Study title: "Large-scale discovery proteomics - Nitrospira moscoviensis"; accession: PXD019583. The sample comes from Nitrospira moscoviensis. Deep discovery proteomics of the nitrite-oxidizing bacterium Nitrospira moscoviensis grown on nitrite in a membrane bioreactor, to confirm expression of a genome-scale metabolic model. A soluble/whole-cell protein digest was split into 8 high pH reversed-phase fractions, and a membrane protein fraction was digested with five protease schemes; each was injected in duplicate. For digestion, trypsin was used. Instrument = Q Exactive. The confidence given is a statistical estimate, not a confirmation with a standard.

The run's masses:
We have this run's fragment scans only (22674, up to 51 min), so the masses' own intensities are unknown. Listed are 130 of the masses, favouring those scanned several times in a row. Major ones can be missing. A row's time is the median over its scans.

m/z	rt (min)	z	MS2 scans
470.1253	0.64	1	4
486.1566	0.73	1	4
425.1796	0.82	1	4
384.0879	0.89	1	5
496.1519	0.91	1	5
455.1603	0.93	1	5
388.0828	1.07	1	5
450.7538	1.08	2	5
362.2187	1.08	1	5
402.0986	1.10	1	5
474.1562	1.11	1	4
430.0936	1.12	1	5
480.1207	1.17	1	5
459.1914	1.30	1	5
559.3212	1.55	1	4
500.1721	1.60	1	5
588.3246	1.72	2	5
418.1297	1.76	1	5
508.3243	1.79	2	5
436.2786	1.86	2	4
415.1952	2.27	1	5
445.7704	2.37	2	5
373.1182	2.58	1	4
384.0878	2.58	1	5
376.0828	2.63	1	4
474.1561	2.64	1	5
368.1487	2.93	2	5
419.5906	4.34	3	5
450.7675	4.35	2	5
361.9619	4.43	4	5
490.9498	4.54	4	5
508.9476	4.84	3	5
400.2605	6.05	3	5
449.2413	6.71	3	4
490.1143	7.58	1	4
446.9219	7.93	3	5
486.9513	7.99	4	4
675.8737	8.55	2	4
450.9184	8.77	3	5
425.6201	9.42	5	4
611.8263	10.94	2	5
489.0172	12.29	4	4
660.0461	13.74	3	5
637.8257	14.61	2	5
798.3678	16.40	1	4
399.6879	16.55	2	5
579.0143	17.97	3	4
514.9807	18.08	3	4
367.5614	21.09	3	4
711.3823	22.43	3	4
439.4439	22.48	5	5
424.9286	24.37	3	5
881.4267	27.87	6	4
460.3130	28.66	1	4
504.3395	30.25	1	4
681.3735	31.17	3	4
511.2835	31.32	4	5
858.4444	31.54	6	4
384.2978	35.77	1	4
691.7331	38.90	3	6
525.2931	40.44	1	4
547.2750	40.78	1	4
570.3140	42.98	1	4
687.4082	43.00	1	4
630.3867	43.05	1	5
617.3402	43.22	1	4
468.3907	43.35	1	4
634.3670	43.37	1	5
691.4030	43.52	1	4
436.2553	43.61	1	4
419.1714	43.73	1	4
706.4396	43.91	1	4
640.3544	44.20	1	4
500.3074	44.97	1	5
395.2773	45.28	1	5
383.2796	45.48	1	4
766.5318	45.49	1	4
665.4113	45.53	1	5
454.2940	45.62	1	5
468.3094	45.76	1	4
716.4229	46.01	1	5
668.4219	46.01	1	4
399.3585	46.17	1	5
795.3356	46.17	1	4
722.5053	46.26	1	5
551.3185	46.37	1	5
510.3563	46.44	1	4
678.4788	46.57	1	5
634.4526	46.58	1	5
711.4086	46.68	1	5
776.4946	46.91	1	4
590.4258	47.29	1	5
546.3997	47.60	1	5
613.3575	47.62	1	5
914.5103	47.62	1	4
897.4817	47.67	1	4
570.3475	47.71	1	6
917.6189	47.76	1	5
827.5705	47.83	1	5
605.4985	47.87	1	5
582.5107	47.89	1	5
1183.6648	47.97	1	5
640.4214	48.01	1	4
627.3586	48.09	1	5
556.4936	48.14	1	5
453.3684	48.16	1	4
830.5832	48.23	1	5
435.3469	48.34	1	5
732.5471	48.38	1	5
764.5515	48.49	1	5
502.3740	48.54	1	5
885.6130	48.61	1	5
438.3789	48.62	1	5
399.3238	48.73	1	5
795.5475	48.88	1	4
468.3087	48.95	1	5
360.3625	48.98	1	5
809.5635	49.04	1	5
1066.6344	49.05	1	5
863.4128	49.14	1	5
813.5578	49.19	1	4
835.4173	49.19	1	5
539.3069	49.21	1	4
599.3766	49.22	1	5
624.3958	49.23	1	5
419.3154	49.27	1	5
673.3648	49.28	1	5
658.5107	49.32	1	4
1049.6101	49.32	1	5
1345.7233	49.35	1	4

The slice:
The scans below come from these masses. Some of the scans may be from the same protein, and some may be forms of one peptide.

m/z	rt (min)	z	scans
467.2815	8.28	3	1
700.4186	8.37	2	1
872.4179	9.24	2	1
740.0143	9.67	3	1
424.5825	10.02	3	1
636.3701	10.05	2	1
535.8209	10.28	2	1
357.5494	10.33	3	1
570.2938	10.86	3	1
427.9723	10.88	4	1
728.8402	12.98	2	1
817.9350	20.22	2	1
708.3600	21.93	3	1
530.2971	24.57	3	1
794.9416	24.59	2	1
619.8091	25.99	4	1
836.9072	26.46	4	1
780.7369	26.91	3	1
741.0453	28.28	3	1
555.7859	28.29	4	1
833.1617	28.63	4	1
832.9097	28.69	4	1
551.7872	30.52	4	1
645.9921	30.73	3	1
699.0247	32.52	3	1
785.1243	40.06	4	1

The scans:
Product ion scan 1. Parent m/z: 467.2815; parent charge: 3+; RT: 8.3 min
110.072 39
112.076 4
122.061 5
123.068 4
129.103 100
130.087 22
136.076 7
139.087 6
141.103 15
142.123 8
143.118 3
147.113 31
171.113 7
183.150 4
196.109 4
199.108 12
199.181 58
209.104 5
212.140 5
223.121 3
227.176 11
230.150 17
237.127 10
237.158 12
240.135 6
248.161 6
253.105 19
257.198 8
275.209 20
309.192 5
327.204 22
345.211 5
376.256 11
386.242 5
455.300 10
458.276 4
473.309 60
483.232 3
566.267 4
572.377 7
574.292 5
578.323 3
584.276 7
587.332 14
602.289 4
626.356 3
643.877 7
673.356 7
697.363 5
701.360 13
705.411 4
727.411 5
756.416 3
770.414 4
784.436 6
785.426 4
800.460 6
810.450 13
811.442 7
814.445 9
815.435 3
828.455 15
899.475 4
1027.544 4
Peptide: LIERNTTVPTKK (confident, 99%)
Protein: Chaperone protein DnaK (dnaK, A0A0K2GDF1)
Ions assigned: [(147.113, "y1"), (275.209, "y2"), (376.256, "y3"), (473.309, "y4"), (237.158, "y4^2"), (572.377, "y5"), (587.332, "y10^2"), (643.877, "y11^2"), (227.176, "b2"), (727.411, "b6"), (828.455, "b7"), (129.103, "y1-18"), (130.087, "y1-17"), (257.198, "y2-18"), (455.300, "y4-18"), (578.323, "y10-18^2"), (810.450, "b7-18"), (199.181, "a2"), (800.460, "a7"), (171.113, "internal-PT-28"), (199.108, "internal-PT"), (212.140, "internal-TK-18"), (230.150, "internal-TK"), (309.192, "internal-PTK-18"), (327.204, "internal-PTK")]

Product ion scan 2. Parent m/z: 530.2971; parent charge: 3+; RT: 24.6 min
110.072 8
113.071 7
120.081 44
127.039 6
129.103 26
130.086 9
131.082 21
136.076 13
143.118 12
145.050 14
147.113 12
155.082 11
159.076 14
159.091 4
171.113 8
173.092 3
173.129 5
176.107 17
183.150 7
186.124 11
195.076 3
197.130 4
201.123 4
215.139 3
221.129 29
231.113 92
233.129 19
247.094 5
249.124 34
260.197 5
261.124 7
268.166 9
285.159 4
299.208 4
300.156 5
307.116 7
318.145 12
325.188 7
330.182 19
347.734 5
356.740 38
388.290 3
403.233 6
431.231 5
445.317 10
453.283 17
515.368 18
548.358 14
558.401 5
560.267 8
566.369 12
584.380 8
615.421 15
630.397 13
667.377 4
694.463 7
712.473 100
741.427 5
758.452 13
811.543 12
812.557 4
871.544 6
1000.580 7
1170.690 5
Peptide: ASPYGIEIQDVRIK (confident, 99%)
Protein: Protein HflC (hflC, A0A0K2GHW4)
Ions assigned: [(147.113, "y1"), (260.197, "y2"), (515.368, "y4"), (630.397, "y5"), (758.452, "y6"), (871.544, "y7"), (1000.580, "y8"), (1170.690, "y10"), (667.377, "y11^2"), (159.076, "b2"), (129.103, "y1-18"), (130.086, "y1-17"), (741.427, "y6-17"), (131.082, "a2"), (136.076, "imm Y")]

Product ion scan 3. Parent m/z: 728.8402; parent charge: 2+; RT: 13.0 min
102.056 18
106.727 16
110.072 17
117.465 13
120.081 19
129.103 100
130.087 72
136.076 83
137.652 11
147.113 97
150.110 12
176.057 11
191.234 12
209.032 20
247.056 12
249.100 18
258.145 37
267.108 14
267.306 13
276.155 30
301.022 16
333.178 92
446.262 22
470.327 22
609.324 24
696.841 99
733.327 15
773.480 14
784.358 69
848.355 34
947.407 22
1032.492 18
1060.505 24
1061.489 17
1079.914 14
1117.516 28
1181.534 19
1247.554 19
Peptide: M(ox)RQTAEDYLGEK (confident, 99%)
Protein: Chaperone protein DnaK (dnaK, A0A0K2GDF1)
Ions assigned: [(147.113, "y1"), (276.155, "y2"), (333.178, "y3"), (446.262, "y4"), (609.324, "y5"), (733.327, "b6"), (848.355, "b7"), (1181.534, "b10"), (129.103, "y1-18"), (130.087, "y1-17"), (258.145, "y2-18"), (784.358, "b7-64"), (1060.505, "b9-64"), (696.841, "prec-64^2"), (102.056, "imm E"), (136.076, "imm Y")]

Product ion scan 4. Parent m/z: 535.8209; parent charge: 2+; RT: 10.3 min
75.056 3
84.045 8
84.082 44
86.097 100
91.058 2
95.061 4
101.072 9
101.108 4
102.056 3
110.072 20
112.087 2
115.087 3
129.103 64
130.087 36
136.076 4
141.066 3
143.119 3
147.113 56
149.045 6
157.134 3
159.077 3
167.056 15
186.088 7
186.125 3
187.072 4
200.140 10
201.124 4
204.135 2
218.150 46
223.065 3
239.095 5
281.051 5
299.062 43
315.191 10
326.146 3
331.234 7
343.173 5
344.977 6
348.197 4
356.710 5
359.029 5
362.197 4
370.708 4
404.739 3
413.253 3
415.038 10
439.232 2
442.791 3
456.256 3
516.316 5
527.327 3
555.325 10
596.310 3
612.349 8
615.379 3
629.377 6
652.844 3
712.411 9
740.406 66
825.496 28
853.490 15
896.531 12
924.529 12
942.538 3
Peptide: GERLVGQIAK (confident, 99%)
Protein: Chaperone protein DnaK (dnaK, A0A0K2GDF1)
Ions assigned: [(147.113, "y1"), (218.150, "y2"), (331.234, "y3"), (516.316, "y5"), (615.379, "y6"), (442.791, "y8^2"), (187.072, "b2"), (343.173, "b3"), (456.256, "b4"), (555.325, "b5"), (612.349, "b6"), (740.406, "b7"), (370.708, "b7^2"), (853.490, "b8"), (924.529, "b9"), (129.103, "y1-18"), (130.087, "y1-17"), (200.140, "y2-18"), (201.124, "y2-17"), (326.146, "b3-17"), (439.232, "b4-17"), (362.197, "b7-17^2"), (159.077, "a2"), (712.411, "a7"), (825.496, "a8"), (896.531, "a9"), (186.088, "internal-GQ"), (84.045, "imm E-18"), (84.082, "imm K-17"), (86.097, "imm L/I"), (101.072, "imm Q"), (101.108, "imm K"), (102.056, "imm E"), (112.087, "imm R-17")]

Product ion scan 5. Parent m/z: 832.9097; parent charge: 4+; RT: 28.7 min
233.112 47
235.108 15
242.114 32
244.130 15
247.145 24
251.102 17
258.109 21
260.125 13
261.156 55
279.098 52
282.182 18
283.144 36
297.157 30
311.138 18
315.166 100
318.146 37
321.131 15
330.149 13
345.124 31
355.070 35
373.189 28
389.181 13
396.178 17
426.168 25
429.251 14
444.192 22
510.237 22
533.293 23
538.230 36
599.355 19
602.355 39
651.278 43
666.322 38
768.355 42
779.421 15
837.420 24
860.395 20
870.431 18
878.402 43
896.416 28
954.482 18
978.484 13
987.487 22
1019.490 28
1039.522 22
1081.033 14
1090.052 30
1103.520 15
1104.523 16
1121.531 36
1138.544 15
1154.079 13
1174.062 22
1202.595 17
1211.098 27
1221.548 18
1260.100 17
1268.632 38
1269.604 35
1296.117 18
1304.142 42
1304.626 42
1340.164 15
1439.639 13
Peptide: SQVFSTAADNQTAVTIRVFQGEREMANDNK at M+1 (probable, 90%)
Protein: Chaperone protein DnaK (dnaK, A0A0K2GDF1)
Ions assigned: [(261.156, "y2"), (954.482, "y16^2"), (1039.522, "y18^2"), (1090.052, "y19^2"), (1154.079, "y20^2"), (1211.098, "y21^2"), (1268.632, "y22^2"), (1304.142, "y23^2"), (315.166, "b3"), (244.130, "y2-17"), (1081.033, "y19-18^2"), (1202.595, "y21-17^2"), (1260.100, "y22-17^2"), (297.157, "b3-18"), (242.114, "internal-STA-18"), (258.109, "internal-AAD"), (260.125, "internal-STA")]

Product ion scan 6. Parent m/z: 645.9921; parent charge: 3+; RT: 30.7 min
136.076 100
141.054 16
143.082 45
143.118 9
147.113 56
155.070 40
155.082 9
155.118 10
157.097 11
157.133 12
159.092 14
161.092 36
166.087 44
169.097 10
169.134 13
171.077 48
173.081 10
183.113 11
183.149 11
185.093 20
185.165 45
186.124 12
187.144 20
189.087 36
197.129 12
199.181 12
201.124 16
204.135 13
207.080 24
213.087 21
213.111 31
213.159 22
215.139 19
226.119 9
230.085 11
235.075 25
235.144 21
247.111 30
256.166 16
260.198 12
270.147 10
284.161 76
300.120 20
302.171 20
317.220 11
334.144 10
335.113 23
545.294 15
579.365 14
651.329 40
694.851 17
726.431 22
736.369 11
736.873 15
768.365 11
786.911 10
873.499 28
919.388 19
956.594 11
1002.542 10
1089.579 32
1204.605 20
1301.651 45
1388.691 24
Peptide: STLVM(ox)SPDSEFFRYLK (confident, 99%)
Protein: Protein HflC (hflC, A0A0K2GHW4)
Ions assigned: [(147.113, "y1"), (260.198, "y2"), (579.365, "y4"), (726.431, "y5"), (873.499, "y6"), (1002.542, "y7"), (1089.579, "y8"), (545.294, "y8^2"), (1204.605, "y9"), (1301.651, "y10"), (651.329, "y10^2"), (1388.691, "y11"), (694.851, "y11^2"), (768.365, "y12^2"), (189.087, "b2"), (302.171, "b3"), (736.369, "y12-64^2"), (171.077, "b2-18"), (284.161, "b3-18"), (161.092, "a2"), (157.097, "internal-SP-28"), (185.093, "internal-SP"), (185.165, "internal-LV-28"), (187.144, "internal-TL-28"), (197.129, "internal-TL-18"), (207.080, "internal-M(ox)S-28"), (213.087, "internal-PD"), (213.159, "internal-LV"), (215.139, "internal-TL"), (235.075, "internal-M(ox)S"), (247.111, "internal-VM(ox)"), (300.120, "internal-SPD"), (334.144, "internal-VM(ox)S"), (136.076, "imm Y"), (736.873, "y12-64^2 M+1")]

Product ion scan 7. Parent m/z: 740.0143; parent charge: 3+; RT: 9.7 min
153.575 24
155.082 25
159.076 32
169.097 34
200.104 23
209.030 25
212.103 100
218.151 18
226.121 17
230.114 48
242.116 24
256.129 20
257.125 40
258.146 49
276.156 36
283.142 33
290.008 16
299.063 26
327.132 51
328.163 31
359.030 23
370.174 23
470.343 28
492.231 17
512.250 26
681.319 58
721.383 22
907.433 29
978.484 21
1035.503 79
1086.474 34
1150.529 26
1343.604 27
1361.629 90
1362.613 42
Peptide: AASATGAQGAAPGGN(deam)GAGETKTDEK (probable, 90%)
Protein: Chaperone protein DnaK (dnaK, A0A0K2GDF1)
Ions assigned: [(276.156, "y2"), (492.231, "y4"), (721.383, "y6"), (907.433, "y8"), (978.484, "y9"), (1035.503, "y10"), (1150.529, "y11"), (1361.629, "y14"), (681.319, "y14^2"), (230.114, "b3"), (258.146, "y2-18"), (1343.604, "y14-18"), (212.103, "b3-18"), (283.142, "b4-18"), (512.250, "b7-18"), (155.082, "internal-PG"), (159.076, "internal-AS"), (169.097, "internal-AP"), (200.104, "internal-AQ"), (226.121, "internal-APG"), (257.125, "internal-GAQ"), (327.132, "internal-PGGN(deam)"), (328.163, "internal-AQGA")]

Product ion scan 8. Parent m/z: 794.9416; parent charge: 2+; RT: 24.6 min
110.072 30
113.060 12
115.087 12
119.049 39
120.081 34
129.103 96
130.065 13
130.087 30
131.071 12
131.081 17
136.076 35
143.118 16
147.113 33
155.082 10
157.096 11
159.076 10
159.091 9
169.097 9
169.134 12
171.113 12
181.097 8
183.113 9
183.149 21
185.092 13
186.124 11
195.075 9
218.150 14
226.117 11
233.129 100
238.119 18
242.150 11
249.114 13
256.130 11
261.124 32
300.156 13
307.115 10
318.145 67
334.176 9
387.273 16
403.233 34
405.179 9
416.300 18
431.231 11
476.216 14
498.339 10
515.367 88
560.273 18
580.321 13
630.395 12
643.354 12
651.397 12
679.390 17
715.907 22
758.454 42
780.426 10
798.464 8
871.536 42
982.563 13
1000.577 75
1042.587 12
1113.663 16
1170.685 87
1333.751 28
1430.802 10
Same neutral mass as scan 2, at another charge and at about the same time. The peaks in common include scan 2's b2, y1, y4, y5, y6, y7, y8 and y10.
Peptide: ASPYGIEIQDVRIK (confident, 99%)
Protein: Protein HflC (hflC, A0A0K2GHW4)
Ions assigned: [(147.113, "y1"), (416.300, "y3"), (515.367, "y4"), (630.395, "y5"), (758.454, "y6"), (871.536, "y7"), (1000.577, "y8"), (1113.663, "y9"), (1170.685, "y10"), (1333.751, "y11"), (1430.802, "y12"), (715.907, "y12^2"), (159.076, "b2"), (256.130, "b3"), (476.216, "b5"), (129.103, "y1-18"), (130.087, "y1-17"), (498.339, "y4-17"), (982.563, "y8-18"), (238.119, "b3-18"), (131.081, "a2"), (143.118, "internal-GI-28"), (157.096, "internal-SP-28"), (171.113, "internal-GI"), (185.092, "internal-SP"), (233.129, "internal-PY-28"), (242.150, "internal-IQ"), (261.124, "internal-PY"), (300.156, "internal-GIE"), (318.145, "internal-PYG"), (334.176, "internal-YGI"), (405.179, "internal-SPYG"), (431.231, "internal-PYGI"), (560.273, "internal-PYGIE"), (136.076, "imm Y")]

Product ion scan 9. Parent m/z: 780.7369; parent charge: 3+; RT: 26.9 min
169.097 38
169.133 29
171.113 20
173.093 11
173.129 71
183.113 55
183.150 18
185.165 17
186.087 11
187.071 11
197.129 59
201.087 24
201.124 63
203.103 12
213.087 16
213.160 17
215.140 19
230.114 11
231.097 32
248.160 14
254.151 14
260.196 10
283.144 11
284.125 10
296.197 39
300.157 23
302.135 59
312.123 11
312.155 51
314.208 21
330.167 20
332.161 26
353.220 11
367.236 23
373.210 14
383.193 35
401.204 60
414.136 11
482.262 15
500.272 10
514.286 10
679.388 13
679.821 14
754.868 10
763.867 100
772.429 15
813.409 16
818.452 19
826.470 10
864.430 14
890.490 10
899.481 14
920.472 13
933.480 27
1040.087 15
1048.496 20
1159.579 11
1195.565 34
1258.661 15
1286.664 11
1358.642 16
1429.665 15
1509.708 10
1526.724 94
Peptide: VTEAVITVPAYFDDSQRQATK at M+1 (confident, 99%)
Protein: Chaperone protein DnaK (dnaK, A0A0K2GDF1)
Ions assigned: [(248.160, "y2"), (818.452, "y7"), (933.480, "y8"), (1048.496, "y9"), (1195.565, "y10"), (1358.642, "y11"), (679.821, "y11^2"), (1429.665, "y12"), (1526.724, "y13"), (763.867, "y13^2"), (813.409, "y14^2"), (920.472, "y16^2"), (201.124, "b2"), (330.167, "b3"), (401.204, "b4"), (500.272, "b5"), (1509.708, "y13-17"), (754.868, "y13-18^2"), (183.113, "b2-18"), (312.155, "b3-18"), (383.193, "b4-18"), (482.262, "b5-18"), (173.129, "a2"), (373.210, "a4"), (169.097, "internal-PA"), (169.133, "internal-VP-28"), (171.113, "internal-AV"), (173.093, "internal-AT"), (185.165, "internal-VI-28"), (197.129, "internal-VP"), (201.087, "internal-EA"), (203.103, "internal-TE-28"), (213.087, "internal-TE-18"), (213.160, "internal-VI"), (215.140, "internal-IT"), (231.097, "internal-TE"), (284.125, "internal-TEA-18"), (296.197, "internal-VIT-18"), (300.157, "internal-EAV"), (302.135, "internal-TEA"), (314.208, "internal-VIT"), (332.161, "internal-PAY")]

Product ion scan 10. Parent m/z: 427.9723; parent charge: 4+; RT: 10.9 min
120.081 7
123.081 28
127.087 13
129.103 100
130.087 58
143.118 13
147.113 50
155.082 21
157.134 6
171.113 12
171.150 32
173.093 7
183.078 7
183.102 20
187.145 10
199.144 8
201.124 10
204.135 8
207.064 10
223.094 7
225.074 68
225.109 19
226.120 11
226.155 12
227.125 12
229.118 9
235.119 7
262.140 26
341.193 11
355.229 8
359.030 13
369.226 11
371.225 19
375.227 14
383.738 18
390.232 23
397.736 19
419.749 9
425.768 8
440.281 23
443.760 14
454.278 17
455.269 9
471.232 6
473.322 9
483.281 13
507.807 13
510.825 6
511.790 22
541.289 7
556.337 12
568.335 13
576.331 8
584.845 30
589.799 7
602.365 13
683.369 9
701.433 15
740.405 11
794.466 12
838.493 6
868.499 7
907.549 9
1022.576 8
Peptide: VVEADNGDAHVELRGK (confident, 99%)
Protein: Chaperone protein DnaK (dnaK, A0A0K2GDF1)
Ions assigned: [(147.113, "y1"), (204.135, "y2"), (473.322, "y4"), (602.365, "y5"), (701.433, "y6"), (838.493, "y7"), (419.749, "y7^2"), (455.269, "y8^2"), (541.289, "y10^2"), (199.144, "b2"), (129.103, "y1-18"), (130.087, "y1-17"), (589.799, "y11-17^2"), (171.150, "a2")]

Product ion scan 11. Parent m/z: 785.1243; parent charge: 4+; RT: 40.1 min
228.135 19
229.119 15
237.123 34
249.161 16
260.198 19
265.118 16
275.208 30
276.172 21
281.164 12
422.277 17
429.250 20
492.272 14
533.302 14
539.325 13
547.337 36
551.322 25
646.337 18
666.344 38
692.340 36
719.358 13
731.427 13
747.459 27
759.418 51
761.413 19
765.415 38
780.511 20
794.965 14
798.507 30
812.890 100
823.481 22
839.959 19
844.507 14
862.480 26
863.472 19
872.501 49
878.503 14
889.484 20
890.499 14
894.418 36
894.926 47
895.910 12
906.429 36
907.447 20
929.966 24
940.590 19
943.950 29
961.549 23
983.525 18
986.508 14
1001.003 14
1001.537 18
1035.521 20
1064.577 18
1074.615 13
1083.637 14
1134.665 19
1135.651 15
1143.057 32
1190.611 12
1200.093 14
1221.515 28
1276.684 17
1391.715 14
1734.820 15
Peptide: STNGDTYLGGDDFDLRVMDWLVDEFKK at M+1 (likely, 80%) or STN(deam)GDTYLGGDDFDLRVMDWLVDEFKK (unlikely, 10%)
A deamidated peptide is hard to tell from a heavier isotope of the unmodified one.
Protein: Chaperone protein DnaK (dnaK, A0A0K2GDF1)
Ions assigned (first sequence): [(275.208, "y2"), (422.277, "y3"), (551.322, "y4"), (666.344, "y5"), (765.415, "y6"), (878.503, "y7"), (1064.577, "y8"), (839.959, "y13^2"), (1143.057, "y19^2"), (533.302, "y4-18"), (1391.715, "y11-18")]

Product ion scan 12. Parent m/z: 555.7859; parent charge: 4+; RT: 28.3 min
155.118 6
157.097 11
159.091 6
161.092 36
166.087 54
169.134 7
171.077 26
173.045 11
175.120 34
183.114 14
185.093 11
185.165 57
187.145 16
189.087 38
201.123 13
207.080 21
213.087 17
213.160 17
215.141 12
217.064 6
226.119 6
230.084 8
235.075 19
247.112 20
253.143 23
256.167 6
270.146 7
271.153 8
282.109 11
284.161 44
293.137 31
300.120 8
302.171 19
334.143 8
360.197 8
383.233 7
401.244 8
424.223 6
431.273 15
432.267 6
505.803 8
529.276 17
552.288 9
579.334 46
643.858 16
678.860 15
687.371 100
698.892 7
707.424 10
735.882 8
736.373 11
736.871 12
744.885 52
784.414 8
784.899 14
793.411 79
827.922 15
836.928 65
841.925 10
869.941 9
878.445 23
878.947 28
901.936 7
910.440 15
Against scan 6, this peptide measures about 284.16 Da heavier. Recurring here: that scan's b2 and b3. Shifted by that mass, divided by the ion's charge: scan 6's y1 to 431.273 (y3 here), y8^2 to 687.371 (y10^2 here), y10^2 to 793.411 (y12^2 here), y11^2 to 836.928 (y13^2 here), y12^2 to 910.440 (y14^2 here).
Peptide: STLVM(ox)SPDSEFFRYLKQR (confident, 99%)
Protein: Protein HflC (hflC, A0A0K2GHW4)
Ions assigned: [(175.120, "y1"), (431.273, "y3"), (707.424, "y5"), (432.267, "y6^2"), (505.803, "y7^2"), (579.334, "y8^2"), (643.858, "y9^2"), (687.371, "y10^2"), (744.885, "y11^2"), (793.411, "y12^2"), (529.276, "y12^3"), (836.928, "y13^2"), (910.440, "y14^2"), (189.087, "b2"), (302.171, "b3"), (401.244, "b4"), (678.860, "y10-17^2"), (735.882, "y11-18^2"), (736.373, "y11-17^2"), (784.414, "y12-18^2"), (784.899, "y12-17^2"), (827.922, "y13-18^2"), (878.445, "y14-64^2"), (901.936, "y14-17^2"), (171.077, "b2-18"), (284.161, "b3-18"), (383.233, "b4-18"), (161.092, "a2"), (157.097, "internal-SP-28"), (185.093, "internal-SP"), (185.165, "internal-LV-28"), (187.145, "internal-TL-28"), (207.080, "internal-M(ox)S-28"), (213.087, "internal-PD"), (213.160, "internal-LV"), (215.141, "internal-TL"), (217.064, "internal-M(ox)S-18"), (235.075, "internal-M(ox)S"), (247.112, "internal-VM(ox)"), (282.109, "internal-SPD-18"), (300.120, "internal-SPD"), (334.143, "internal-VM(ox)S"), (360.197, "internal-LVM(ox)"), (736.871, "y11-17^2 M+1"), (878.947, "y14-64^2 M+1")]

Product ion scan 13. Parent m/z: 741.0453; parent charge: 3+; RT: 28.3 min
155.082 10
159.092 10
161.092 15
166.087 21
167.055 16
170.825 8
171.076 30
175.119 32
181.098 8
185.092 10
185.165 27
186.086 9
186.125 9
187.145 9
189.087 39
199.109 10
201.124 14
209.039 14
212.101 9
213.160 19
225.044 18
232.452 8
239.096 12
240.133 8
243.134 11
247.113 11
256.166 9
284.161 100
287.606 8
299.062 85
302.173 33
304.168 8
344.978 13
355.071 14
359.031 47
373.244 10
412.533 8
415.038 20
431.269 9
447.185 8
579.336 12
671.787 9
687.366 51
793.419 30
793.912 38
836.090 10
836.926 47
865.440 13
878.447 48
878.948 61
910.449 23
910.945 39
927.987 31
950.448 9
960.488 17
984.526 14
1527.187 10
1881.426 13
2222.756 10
Peptide: STLVM(ox)SPDSEFFRYLKQR at M+1 (confident, 99%)
Protein: Protein HflC (hflC, A0A0K2GHW4)
Ions assigned: [(175.119, "y1"), (431.269, "y3"), (579.336, "y8^2"), (687.366, "y10^2"), (793.419, "y12^2"), (836.926, "y13^2"), (910.449, "y14^2"), (189.087, "b2"), (302.173, "b3"), (878.447, "y14-64^2"), (171.076, "b2-18"), (284.161, "b3-18"), (161.092, "a2"), (878.948, "y14-64^2 M+1"), (910.945, "y14^2 M+1")]

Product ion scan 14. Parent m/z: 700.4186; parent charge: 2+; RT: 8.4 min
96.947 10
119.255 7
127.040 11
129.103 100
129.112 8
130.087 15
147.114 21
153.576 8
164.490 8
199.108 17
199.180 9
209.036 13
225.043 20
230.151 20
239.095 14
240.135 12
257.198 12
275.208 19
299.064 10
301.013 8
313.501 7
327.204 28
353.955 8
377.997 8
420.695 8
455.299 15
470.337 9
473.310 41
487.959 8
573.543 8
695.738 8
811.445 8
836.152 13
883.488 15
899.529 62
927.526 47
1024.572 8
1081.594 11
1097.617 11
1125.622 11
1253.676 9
The same neutral mass as scan 1, in a different charge state and at about the same time. Recurring here: that scan's y1, y2 and y4.
Peptide: LIERNTTVPTKK (probable, 90%)
Protein: Chaperone protein DnaK (dnaK, A0A0K2GDF1)
Ions assigned: [(147.114, "y1"), (275.208, "y2"), (473.310, "y4"), (927.526, "b8"), (1024.572, "b9"), (1125.622, "b10"), (129.103, "y1-18"), (130.087, "y1-17"), (257.198, "y2-18"), (455.299, "y4-18"), (811.445, "b7-17"), (199.180, "a2"), (899.529, "a8"), (327.204, "internal-PTK")]

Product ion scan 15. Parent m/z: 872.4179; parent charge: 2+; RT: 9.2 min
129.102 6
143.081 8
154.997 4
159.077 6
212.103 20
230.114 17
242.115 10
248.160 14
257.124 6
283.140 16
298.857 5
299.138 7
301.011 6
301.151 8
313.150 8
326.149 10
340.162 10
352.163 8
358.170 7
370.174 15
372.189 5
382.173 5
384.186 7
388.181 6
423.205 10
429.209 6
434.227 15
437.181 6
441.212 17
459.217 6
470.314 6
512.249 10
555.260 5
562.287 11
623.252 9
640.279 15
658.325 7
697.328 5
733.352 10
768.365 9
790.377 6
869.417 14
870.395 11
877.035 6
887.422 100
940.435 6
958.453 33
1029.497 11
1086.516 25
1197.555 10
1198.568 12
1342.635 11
Peptide: AASATGAQGAAPGGNGAGETK (confident, 99%)
Protein: Chaperone protein DnaK (dnaK, A0A0K2GDF1)
Ions assigned: [(248.160, "y2"), (434.227, "y4"), (562.287, "y6"), (733.352, "y8"), (790.377, "y9"), (887.422, "y10"), (958.453, "y11"), (1029.497, "y12"), (1086.516, "y13"), (1342.635, "y16"), (143.081, "b2"), (230.114, "b3"), (301.151, "b4"), (459.217, "b6"), (658.325, "b8"), (129.102, "y1-18"), (869.417, "y10-18"), (870.395, "y10-17"), (940.435, "y11-18"), (1197.555, "y14-17"), (212.103, "b3-18"), (283.140, "b4-18"), (384.186, "b5-18"), (441.212, "b6-18"), (512.249, "b7-18"), (697.328, "b9-18"), (768.365, "b10-18"), (159.077, "internal-AS"), (257.124, "internal-GAQ"), (326.149, "internal-PGGN"), (358.170, "internal-TGAQ"), (1198.568, "y14-17 M+1")]

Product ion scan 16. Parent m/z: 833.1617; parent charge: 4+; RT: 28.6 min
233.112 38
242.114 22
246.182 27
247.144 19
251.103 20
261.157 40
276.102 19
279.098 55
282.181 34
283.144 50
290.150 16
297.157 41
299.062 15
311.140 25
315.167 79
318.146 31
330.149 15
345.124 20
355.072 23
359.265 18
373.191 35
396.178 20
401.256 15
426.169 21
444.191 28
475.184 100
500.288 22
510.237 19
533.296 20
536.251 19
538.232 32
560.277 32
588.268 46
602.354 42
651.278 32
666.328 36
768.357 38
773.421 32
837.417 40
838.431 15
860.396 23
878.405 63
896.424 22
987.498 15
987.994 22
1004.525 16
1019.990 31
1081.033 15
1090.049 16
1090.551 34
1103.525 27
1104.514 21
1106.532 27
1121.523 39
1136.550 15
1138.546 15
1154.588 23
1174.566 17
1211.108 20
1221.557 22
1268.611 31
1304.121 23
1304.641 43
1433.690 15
Peptide: SQVFSTAADNQTAVTIRVFQGEREMANDNK at M+2 (possible, 60%)
Protein: Chaperone protein DnaK (dnaK, A0A0K2GDF1), if the peptide is right
Ions assigned: [(261.157, "y2"), (1090.049, "y19^2"), (1211.108, "y21^2"), (1268.611, "y22^2"), (1304.121, "y23^2"), (1433.690, "y26^2"), (315.167, "b3"), (1081.033, "y19-18^2"), (297.157, "b3-18"), (1090.551, "y19^2 M+1")]

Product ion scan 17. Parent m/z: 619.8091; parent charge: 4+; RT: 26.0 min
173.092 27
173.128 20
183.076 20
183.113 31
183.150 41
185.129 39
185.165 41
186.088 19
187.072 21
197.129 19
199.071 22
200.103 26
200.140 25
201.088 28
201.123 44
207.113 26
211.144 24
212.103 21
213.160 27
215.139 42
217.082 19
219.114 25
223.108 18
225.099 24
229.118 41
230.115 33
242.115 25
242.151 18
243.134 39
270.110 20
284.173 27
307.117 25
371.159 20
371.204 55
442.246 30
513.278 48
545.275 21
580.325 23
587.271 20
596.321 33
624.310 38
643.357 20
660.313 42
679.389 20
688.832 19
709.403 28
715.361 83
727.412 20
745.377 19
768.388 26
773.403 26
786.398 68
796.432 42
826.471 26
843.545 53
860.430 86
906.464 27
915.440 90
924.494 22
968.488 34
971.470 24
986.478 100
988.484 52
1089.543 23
Peptide: KALEGTDAEAIESATQSLM(ox)AASHK at M+1 (confident, 99%)
Protein: Chaperone protein DnaK (dnaK, A0A0K2GDF1)
Ions assigned: [(284.173, "y2"), (371.204, "y3"), (442.246, "y4"), (513.278, "y5"), (660.313, "y6"), (773.403, "y7"), (860.430, "y8"), (988.484, "y9"), (1089.543, "y10"), (545.275, "y10^2"), (624.310, "y12^2"), (688.832, "y13^2"), (745.377, "y14^2"), (200.140, "b2"), (715.361, "b7"), (786.398, "b8"), (915.440, "b9"), (986.478, "b10"), (709.403, "y7-64"), (796.432, "y8-64"), (924.494, "y9-64"), (971.470, "y9-17"), (183.113, "b2-17"), (768.388, "b8-18"), (173.092, "internal-AT"), (173.128, "internal-SL-28"), (183.076, "internal-AE-18"), (185.129, "internal-AL"), (187.072, "internal-EG"), (199.071, "internal-TD-18"), (201.088, "internal-AE"), (201.123, "internal-SL"), (212.103, "internal-TQ-18"), (215.139, "internal-LE-28"), (217.082, "internal-TD"), (225.099, "internal-SH"), (230.115, "internal-TQ"), (243.134, "internal-LE")]

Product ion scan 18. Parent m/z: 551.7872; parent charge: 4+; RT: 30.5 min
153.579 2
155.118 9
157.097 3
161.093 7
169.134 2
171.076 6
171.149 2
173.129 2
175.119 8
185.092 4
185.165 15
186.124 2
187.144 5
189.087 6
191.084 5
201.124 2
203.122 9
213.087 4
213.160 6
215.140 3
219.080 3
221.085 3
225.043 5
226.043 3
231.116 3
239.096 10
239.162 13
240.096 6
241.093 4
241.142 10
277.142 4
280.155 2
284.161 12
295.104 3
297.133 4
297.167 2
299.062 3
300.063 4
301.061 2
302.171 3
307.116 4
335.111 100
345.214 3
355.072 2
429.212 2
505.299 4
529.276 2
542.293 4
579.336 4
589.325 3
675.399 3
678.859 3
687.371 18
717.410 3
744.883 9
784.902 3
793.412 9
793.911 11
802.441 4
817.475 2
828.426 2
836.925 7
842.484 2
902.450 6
Relative to scan 12, this peptide measures about 15.99 Da lighter. Recurring here: that scan's b3, y1, y8^2, y10^2, y11^2, y12^2, y12^3 and y13^2. Shifted by that mass, divided by the ion's charge: scan 12's y14^2 to 902.450.
Peptide: STLVMSPDSEFFRYLKQR (confident, 99%)
Protein: Protein HflC (hflC, A0A0K2GHW4)
Ions assigned: [(175.119, "y1"), (579.336, "y8^2"), (687.371, "y10^2"), (744.883, "y11^2"), (793.412, "y12^2"), (529.276, "y12^3"), (836.925, "y13^2"), (902.450, "y14^2"), (189.087, "b2"), (302.171, "b3"), (678.859, "y10-17^2"), (784.902, "y12-17^2"), (171.076, "b2-18"), (284.161, "b3-18"), (161.093, "a2"), (793.911, "y12^2 M+1")]

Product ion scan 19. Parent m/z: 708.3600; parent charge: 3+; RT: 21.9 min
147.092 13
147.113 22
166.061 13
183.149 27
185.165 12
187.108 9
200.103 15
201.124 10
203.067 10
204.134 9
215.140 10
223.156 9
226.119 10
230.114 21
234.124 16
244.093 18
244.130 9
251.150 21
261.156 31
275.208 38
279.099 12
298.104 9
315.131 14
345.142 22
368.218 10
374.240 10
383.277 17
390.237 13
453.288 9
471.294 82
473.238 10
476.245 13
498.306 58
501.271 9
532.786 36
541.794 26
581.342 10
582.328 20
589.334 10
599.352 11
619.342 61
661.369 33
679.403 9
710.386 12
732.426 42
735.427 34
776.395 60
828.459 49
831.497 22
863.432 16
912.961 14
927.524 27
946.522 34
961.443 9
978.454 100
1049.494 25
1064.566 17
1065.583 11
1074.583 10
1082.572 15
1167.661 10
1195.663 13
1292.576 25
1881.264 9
Peptide: RLLDYDSDAQDVITQDKK (confident, 99%)
Protein: Protein HflC (hflC, A0A0K2GHW4)
Ions assigned: [(147.113, "y1"), (275.208, "y2"), (390.237, "y3"), (619.342, "y5"), (732.426, "y6"), (831.497, "y7"), (946.522, "y8"), (1074.583, "y9"), (383.277, "b3"), (498.306, "b4"), (661.369, "b5"), (776.395, "b6"), (863.432, "b7"), (978.454, "b8"), (1049.494, "b9"), (1292.576, "b11"), (187.108, "y3-17^2"), (501.271, "y4-17"), (200.103, "internal-AQ"), (203.067, "internal-DS"), (215.140, "internal-IT"), (230.114, "internal-TQ"), (244.093, "internal-QD"), (244.130, "internal-DK"), (279.099, "internal-DY"), (315.131, "internal-DAQ"), (345.142, "internal-TQD"), (473.238, "internal-TQDK")]
Probably mixed in: IHARSIGPYSLVTQQPLGGK (3+, m/z 708.07): y2 204.134, b2 251.150, y3 261.156, y4 374.240, y5 471.294, y6 599.352, b7 735.427, y8 828.459, y9 927.524, b10 1082.572, b11 1195.663

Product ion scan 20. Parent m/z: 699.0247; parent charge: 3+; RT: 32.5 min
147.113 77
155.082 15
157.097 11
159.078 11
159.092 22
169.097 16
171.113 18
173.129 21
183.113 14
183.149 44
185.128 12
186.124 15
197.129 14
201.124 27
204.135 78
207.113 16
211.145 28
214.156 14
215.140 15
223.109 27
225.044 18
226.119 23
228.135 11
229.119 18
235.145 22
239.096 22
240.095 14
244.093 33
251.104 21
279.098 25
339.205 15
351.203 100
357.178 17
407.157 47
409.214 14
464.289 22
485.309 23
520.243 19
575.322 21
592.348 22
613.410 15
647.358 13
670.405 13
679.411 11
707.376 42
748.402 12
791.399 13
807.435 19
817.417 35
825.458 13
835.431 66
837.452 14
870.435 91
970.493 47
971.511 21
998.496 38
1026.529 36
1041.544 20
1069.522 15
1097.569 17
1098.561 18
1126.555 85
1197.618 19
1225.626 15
Peptide: VERVYTSYAGVYDQIFGK (confident, 99%)
Protein: Phosphatidylethanolamine N-methyltransferase (pmtA, A0A0K2G7A6)
Ions assigned: [(147.113, "y1"), (204.135, "y2"), (351.203, "y3"), (464.289, "y4"), (592.348, "y5"), (707.376, "y6"), (870.435, "y7"), (1026.529, "y9"), (1097.569, "y10"), (229.119, "b2"), (647.358, "b5"), (748.402, "b6"), (835.431, "b7"), (998.496, "b8"), (1126.555, "b10"), (1225.626, "b11"), (186.124, "y2-18"), (575.322, "y5-17"), (817.417, "b7-18"), (409.214, "b7-18^2"), (201.124, "a2"), (807.435, "a7"), (1098.561, "a10"), (157.097, "internal-GV"), (223.109, "internal-SY-28"), (228.135, "internal-AGV"), (244.093, "internal-DQ"), (251.104, "internal-SY"), (279.098, "internal-YD"), (357.178, "internal-DQI"), (407.157, "internal-YDQ"), (520.243, "internal-YDQI")]

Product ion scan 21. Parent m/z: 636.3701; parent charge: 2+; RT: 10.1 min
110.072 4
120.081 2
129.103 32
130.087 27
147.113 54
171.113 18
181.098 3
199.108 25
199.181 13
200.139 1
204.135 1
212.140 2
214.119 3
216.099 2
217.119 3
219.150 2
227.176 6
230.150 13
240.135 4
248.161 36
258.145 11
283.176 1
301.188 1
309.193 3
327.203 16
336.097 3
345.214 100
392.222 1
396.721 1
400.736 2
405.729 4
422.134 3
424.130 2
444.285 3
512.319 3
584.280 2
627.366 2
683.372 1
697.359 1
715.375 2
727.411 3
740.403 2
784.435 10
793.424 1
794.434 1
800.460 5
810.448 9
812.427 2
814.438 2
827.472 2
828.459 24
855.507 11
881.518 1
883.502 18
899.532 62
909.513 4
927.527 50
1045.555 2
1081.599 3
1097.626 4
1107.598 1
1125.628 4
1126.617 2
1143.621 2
Compared with scan 14, the neutral mass is about 128.10 Da lighter. Shared peaks include scan 14's b8, b10 and y1. Moved by the same mass: scan 14's y4 to 345.214 (y3 here).
Peptide: LIERNTTVPTK (confident, 99%)
Protein: Chaperone protein DnaK (dnaK, A0A0K2GDF1)
Ions assigned: [(147.113, "y1"), (248.161, "y2"), (345.214, "y3"), (444.285, "y4"), (227.176, "b2"), (512.319, "b4"), (727.411, "b6"), (828.459, "b7"), (927.527, "b8"), (1125.628, "b10"), (129.103, "y1-18"), (130.087, "y1-17"), (230.150, "y2-18"), (327.203, "y3-18"), (810.448, "b7-18"), (405.729, "b7-18^2"), (909.513, "b8-18"), (199.181, "a2"), (800.460, "a7"), (899.532, "a8"), (1097.626, "a10"), (627.366, "prec-18^2"), (171.113, "internal-PT-28"), (181.098, "internal-PT-18"), (199.108, "internal-PT"), (216.099, "internal-NT")]

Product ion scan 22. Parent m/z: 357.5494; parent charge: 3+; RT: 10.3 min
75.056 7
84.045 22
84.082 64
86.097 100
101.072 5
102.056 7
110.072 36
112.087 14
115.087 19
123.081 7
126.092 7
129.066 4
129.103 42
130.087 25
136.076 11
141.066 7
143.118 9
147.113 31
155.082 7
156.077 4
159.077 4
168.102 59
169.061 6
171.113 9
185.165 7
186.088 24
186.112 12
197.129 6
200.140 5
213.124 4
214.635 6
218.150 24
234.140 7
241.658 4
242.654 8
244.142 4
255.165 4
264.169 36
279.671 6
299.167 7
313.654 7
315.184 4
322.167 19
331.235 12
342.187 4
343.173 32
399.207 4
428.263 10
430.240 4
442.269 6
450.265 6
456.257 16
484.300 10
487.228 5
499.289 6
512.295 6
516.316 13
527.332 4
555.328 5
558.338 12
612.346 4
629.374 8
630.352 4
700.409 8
Same neutral mass as scan 4, at another charge and at about the same time. Recurring here: scan 4's b3, b4, b5, b6, y1, y2, y3 and y5.
Peptide: GERLVGQIAK (confident, 99%)
Protein: Chaperone protein DnaK (dnaK, A0A0K2GDF1)
Ions assigned: [(147.113, "y1"), (218.150, "y2"), (331.235, "y3"), (516.316, "y5"), (343.173, "b3"), (456.257, "b4"), (555.328, "b5"), (612.346, "b6"), (129.103, "y1-18"), (130.087, "y1-17"), (200.140, "y2-18"), (442.269, "y4-17"), (499.289, "y5-17"), (169.061, "b2-18"), (159.077, "a2"), (428.263, "a4"), (527.332, "a5"), (84.045, "imm E-18"), (84.082, "imm K-17"), (86.097, "imm L/I"), (101.072, "imm Q"), (102.056, "imm E"), (112.087, "imm R-17")]

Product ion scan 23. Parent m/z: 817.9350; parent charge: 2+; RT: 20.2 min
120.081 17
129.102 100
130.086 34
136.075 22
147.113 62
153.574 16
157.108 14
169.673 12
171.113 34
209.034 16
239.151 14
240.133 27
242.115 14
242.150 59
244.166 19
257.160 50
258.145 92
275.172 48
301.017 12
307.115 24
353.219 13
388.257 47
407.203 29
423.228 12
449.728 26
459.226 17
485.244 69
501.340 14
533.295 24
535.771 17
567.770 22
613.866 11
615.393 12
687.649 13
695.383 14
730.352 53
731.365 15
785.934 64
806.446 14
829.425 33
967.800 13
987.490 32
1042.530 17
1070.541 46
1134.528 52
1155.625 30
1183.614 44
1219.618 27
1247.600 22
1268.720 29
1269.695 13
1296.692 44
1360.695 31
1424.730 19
Peptide: RYSPPEVSAM(ox)ILQK (confident, 99%)
Protein: Chaperone protein DnaK (dnaK, A0A0K2GDF1)
Ions assigned: [(147.113, "y1"), (275.172, "y2"), (388.257, "y3"), (501.340, "y4"), (806.446, "y7"), (407.203, "b3"), (730.352, "b6"), (829.425, "b7"), (987.490, "b9"), (1134.528, "b10"), (567.770, "b10^2"), (1247.600, "b11"), (1360.695, "b12"), (129.102, "y1-18"), (130.086, "y1-17"), (257.160, "y2-18"), (258.145, "y2-17"), (731.365, "y13-17^2"), (449.728, "b8-18^2"), (485.244, "b9-18^2"), (1183.614, "b11-64"), (1296.692, "b12-64"), (1219.618, "a11"), (785.934, "prec-64^2"), (242.150, "internal-LQ"), (423.228, "internal-PPEV"), (136.075, "imm Y")]

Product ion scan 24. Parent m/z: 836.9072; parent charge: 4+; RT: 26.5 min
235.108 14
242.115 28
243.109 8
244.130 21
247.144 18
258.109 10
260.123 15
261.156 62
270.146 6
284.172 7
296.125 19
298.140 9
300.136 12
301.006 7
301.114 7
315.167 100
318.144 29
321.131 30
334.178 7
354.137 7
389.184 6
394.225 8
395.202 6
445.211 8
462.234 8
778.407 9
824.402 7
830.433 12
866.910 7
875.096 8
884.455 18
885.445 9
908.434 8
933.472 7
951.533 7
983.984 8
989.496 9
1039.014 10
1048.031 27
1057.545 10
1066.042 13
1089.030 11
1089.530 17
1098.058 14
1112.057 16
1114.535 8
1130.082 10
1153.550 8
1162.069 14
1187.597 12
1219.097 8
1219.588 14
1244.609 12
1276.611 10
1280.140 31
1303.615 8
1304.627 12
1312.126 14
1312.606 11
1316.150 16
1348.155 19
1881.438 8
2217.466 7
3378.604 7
Peptide: SQVFSTAADNQTAVTIRVFQGEREM(ox)ANDNK at M+1 (probable, 85%)
Protein: Chaperone protein DnaK (dnaK, A0A0K2GDF1)
Ions assigned: [(261.156, "y2"), (1098.058, "y19^2"), (1162.069, "y20^2"), (1219.097, "y21^2"), (1276.611, "y22^2"), (1312.126, "y23^2"), (875.096, "y23^3"), (315.167, "b3"), (462.234, "b4"), (244.130, "y2-17"), (1039.014, "y18-17^2"), (1066.042, "y19-64^2"), (1089.030, "y19-18^2"), (1089.530, "y19-17^2"), (1130.082, "y20-64^2"), (1153.550, "y20-17^2"), (1244.609, "y22-64^2"), (298.140, "b3-17"), (445.211, "b4-17"), (242.115, "internal-STA-18"), (258.109, "internal-AAD"), (260.123, "internal-STA"), (301.114, "internal-ADN"), (334.178, "internal-VFS"), (1219.588, "y21^2 M+1")]

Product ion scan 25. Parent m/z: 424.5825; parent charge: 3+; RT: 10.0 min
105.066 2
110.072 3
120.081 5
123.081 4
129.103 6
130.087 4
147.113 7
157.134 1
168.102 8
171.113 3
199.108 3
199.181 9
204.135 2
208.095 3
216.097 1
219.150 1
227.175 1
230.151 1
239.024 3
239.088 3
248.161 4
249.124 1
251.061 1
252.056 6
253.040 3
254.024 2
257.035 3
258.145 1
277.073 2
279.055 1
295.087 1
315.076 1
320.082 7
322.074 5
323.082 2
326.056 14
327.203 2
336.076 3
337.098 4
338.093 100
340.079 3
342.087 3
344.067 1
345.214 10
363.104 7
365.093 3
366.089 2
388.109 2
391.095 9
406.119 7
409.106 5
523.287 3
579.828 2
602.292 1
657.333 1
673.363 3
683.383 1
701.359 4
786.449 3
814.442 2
Same neutral mass as scan 21, in a different charge state and at about the same time. The peaks in common include scan 21's b2, y1, y2 and y3.
Peptide: LIERNTTVPTK (probable, 90%)
Protein: Chaperone protein DnaK (dnaK, A0A0K2GDF1)
Ions assigned: [(147.113, "y1"), (248.161, "y2"), (345.214, "y3"), (523.287, "y9^2"), (579.828, "y10^2"), (227.175, "b2"), (129.103, "y1-18"), (130.087, "y1-17"), (230.151, "y2-18"), (327.203, "y3-18"), (199.181, "a2")]

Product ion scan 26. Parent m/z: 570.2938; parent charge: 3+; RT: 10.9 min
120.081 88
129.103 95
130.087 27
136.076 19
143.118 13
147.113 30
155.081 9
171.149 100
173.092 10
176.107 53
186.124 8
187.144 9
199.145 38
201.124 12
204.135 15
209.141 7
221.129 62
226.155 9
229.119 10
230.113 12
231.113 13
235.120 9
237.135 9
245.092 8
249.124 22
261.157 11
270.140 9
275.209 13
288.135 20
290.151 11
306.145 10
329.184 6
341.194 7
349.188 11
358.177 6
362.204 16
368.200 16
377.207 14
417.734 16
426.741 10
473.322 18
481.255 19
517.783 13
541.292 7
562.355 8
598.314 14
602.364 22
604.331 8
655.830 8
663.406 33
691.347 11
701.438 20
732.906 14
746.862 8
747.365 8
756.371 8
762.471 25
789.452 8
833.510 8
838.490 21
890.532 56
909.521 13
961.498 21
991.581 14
The same neutral mass as scan 10, in a different charge state and at about the same time. Recurring here: scan 10's b2, y1, y2, y4, y5, y6, y7 and y10^2.
Peptide: VVEADNGDAHVELRGK (confident, 99%)
Protein: Chaperone protein DnaK (dnaK, A0A0K2GDF1)
Ions assigned: [(147.113, "y1"), (204.135, "y2"), (473.322, "y4"), (602.364, "y5"), (701.438, "y6"), (838.490, "y7"), (909.521, "y8"), (541.292, "y10^2"), (598.314, "y11^2"), (655.830, "y12^2"), (691.347, "y13^2"), (199.145, "b2"), (129.103, "y1-18"), (130.087, "y1-17"), (186.124, "y2-18"), (746.862, "y14-18^2"), (171.149, "a2"), (747.365, "y14-18^2 M+1")]

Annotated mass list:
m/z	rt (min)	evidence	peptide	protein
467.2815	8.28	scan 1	LIERNTTVPTKK	dnaK
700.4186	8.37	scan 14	LIERNTTVPTKK	dnaK
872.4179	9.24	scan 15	AASATGAQGAAPGGNGAGETK	dnaK
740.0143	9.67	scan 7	AASATGAQGAAPGGN(deam)GAGETKTDEK	dnaK
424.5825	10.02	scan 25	LIERNTTVPTK	dnaK
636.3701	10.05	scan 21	LIERNTTVPTK	dnaK
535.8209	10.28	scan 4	GERLVGQIAK	dnaK
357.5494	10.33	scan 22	GERLVGQIAK	dnaK
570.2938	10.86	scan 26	VVEADNGDAHVELRGK	dnaK
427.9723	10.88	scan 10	VVEADNGDAHVELRGK	dnaK
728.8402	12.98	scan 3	M(ox)RQTAEDYLGEK	dnaK
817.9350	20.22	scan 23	RYSPPEVSAM(ox)ILQK	dnaK
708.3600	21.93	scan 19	RLLDYDSDAQDVITQDKK	hflC
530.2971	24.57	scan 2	ASPYGIEIQDVRIK	hflC
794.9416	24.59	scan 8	ASPYGIEIQDVRIK	hflC
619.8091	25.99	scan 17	KALEGTDAEAIESATQSLM(ox)AASHK at M+1	dnaK
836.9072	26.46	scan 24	SQVFSTAADNQTAVTIRVFQGEREM(ox)ANDNK at M+1	dnaK
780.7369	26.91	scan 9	VTEAVITVPAYFDDSQRQATK at M+1	dnaK
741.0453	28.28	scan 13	STLVM(ox)SPDSEFFRYLKQR at M+1	hflC
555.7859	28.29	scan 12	STLVM(ox)SPDSEFFRYLKQR	hflC
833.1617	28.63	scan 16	SQVFSTAADNQTAVTIRVFQGEREMANDNK at M+2 (uncertain)	dnaK, if the peptide is right
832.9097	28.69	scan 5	SQVFSTAADNQTAVTIRVFQGEREMANDNK at M+1	dnaK
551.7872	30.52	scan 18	STLVMSPDSEFFRYLKQR	hflC
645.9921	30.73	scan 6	STLVM(ox)SPDSEFFRYLK	hflC
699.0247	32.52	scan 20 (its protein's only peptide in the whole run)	VERVYTSYAGVYDQIFGK	pmtA (rests on one peptide)
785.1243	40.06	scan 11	STNGDTYLGGDDFDLRVMDWLVDEFKK at M+1 (uncertain)	dnaK

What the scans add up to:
- Scans 1, 3, 4, 5, 7, 9, 10, 11, 14, 15, 17, 21, 22, 23, 24, 25 and 26: 12 peptides of Chaperone protein DnaK (dnaK, A0A0K2GDF1). These scans cover residues 46-55, 93-155, 215-241, 406-447, 569-592 and 601-625 of its 639 residues. Scan 16 may belong here too.
- Scans 2, 6, 8, 12, 13, 18 and 19: 4 peptides of Protein HflC (hflC, A0A0K2GHW4). These scans cover residues 67-84, 156-169 and 269-286 of its 286 residues.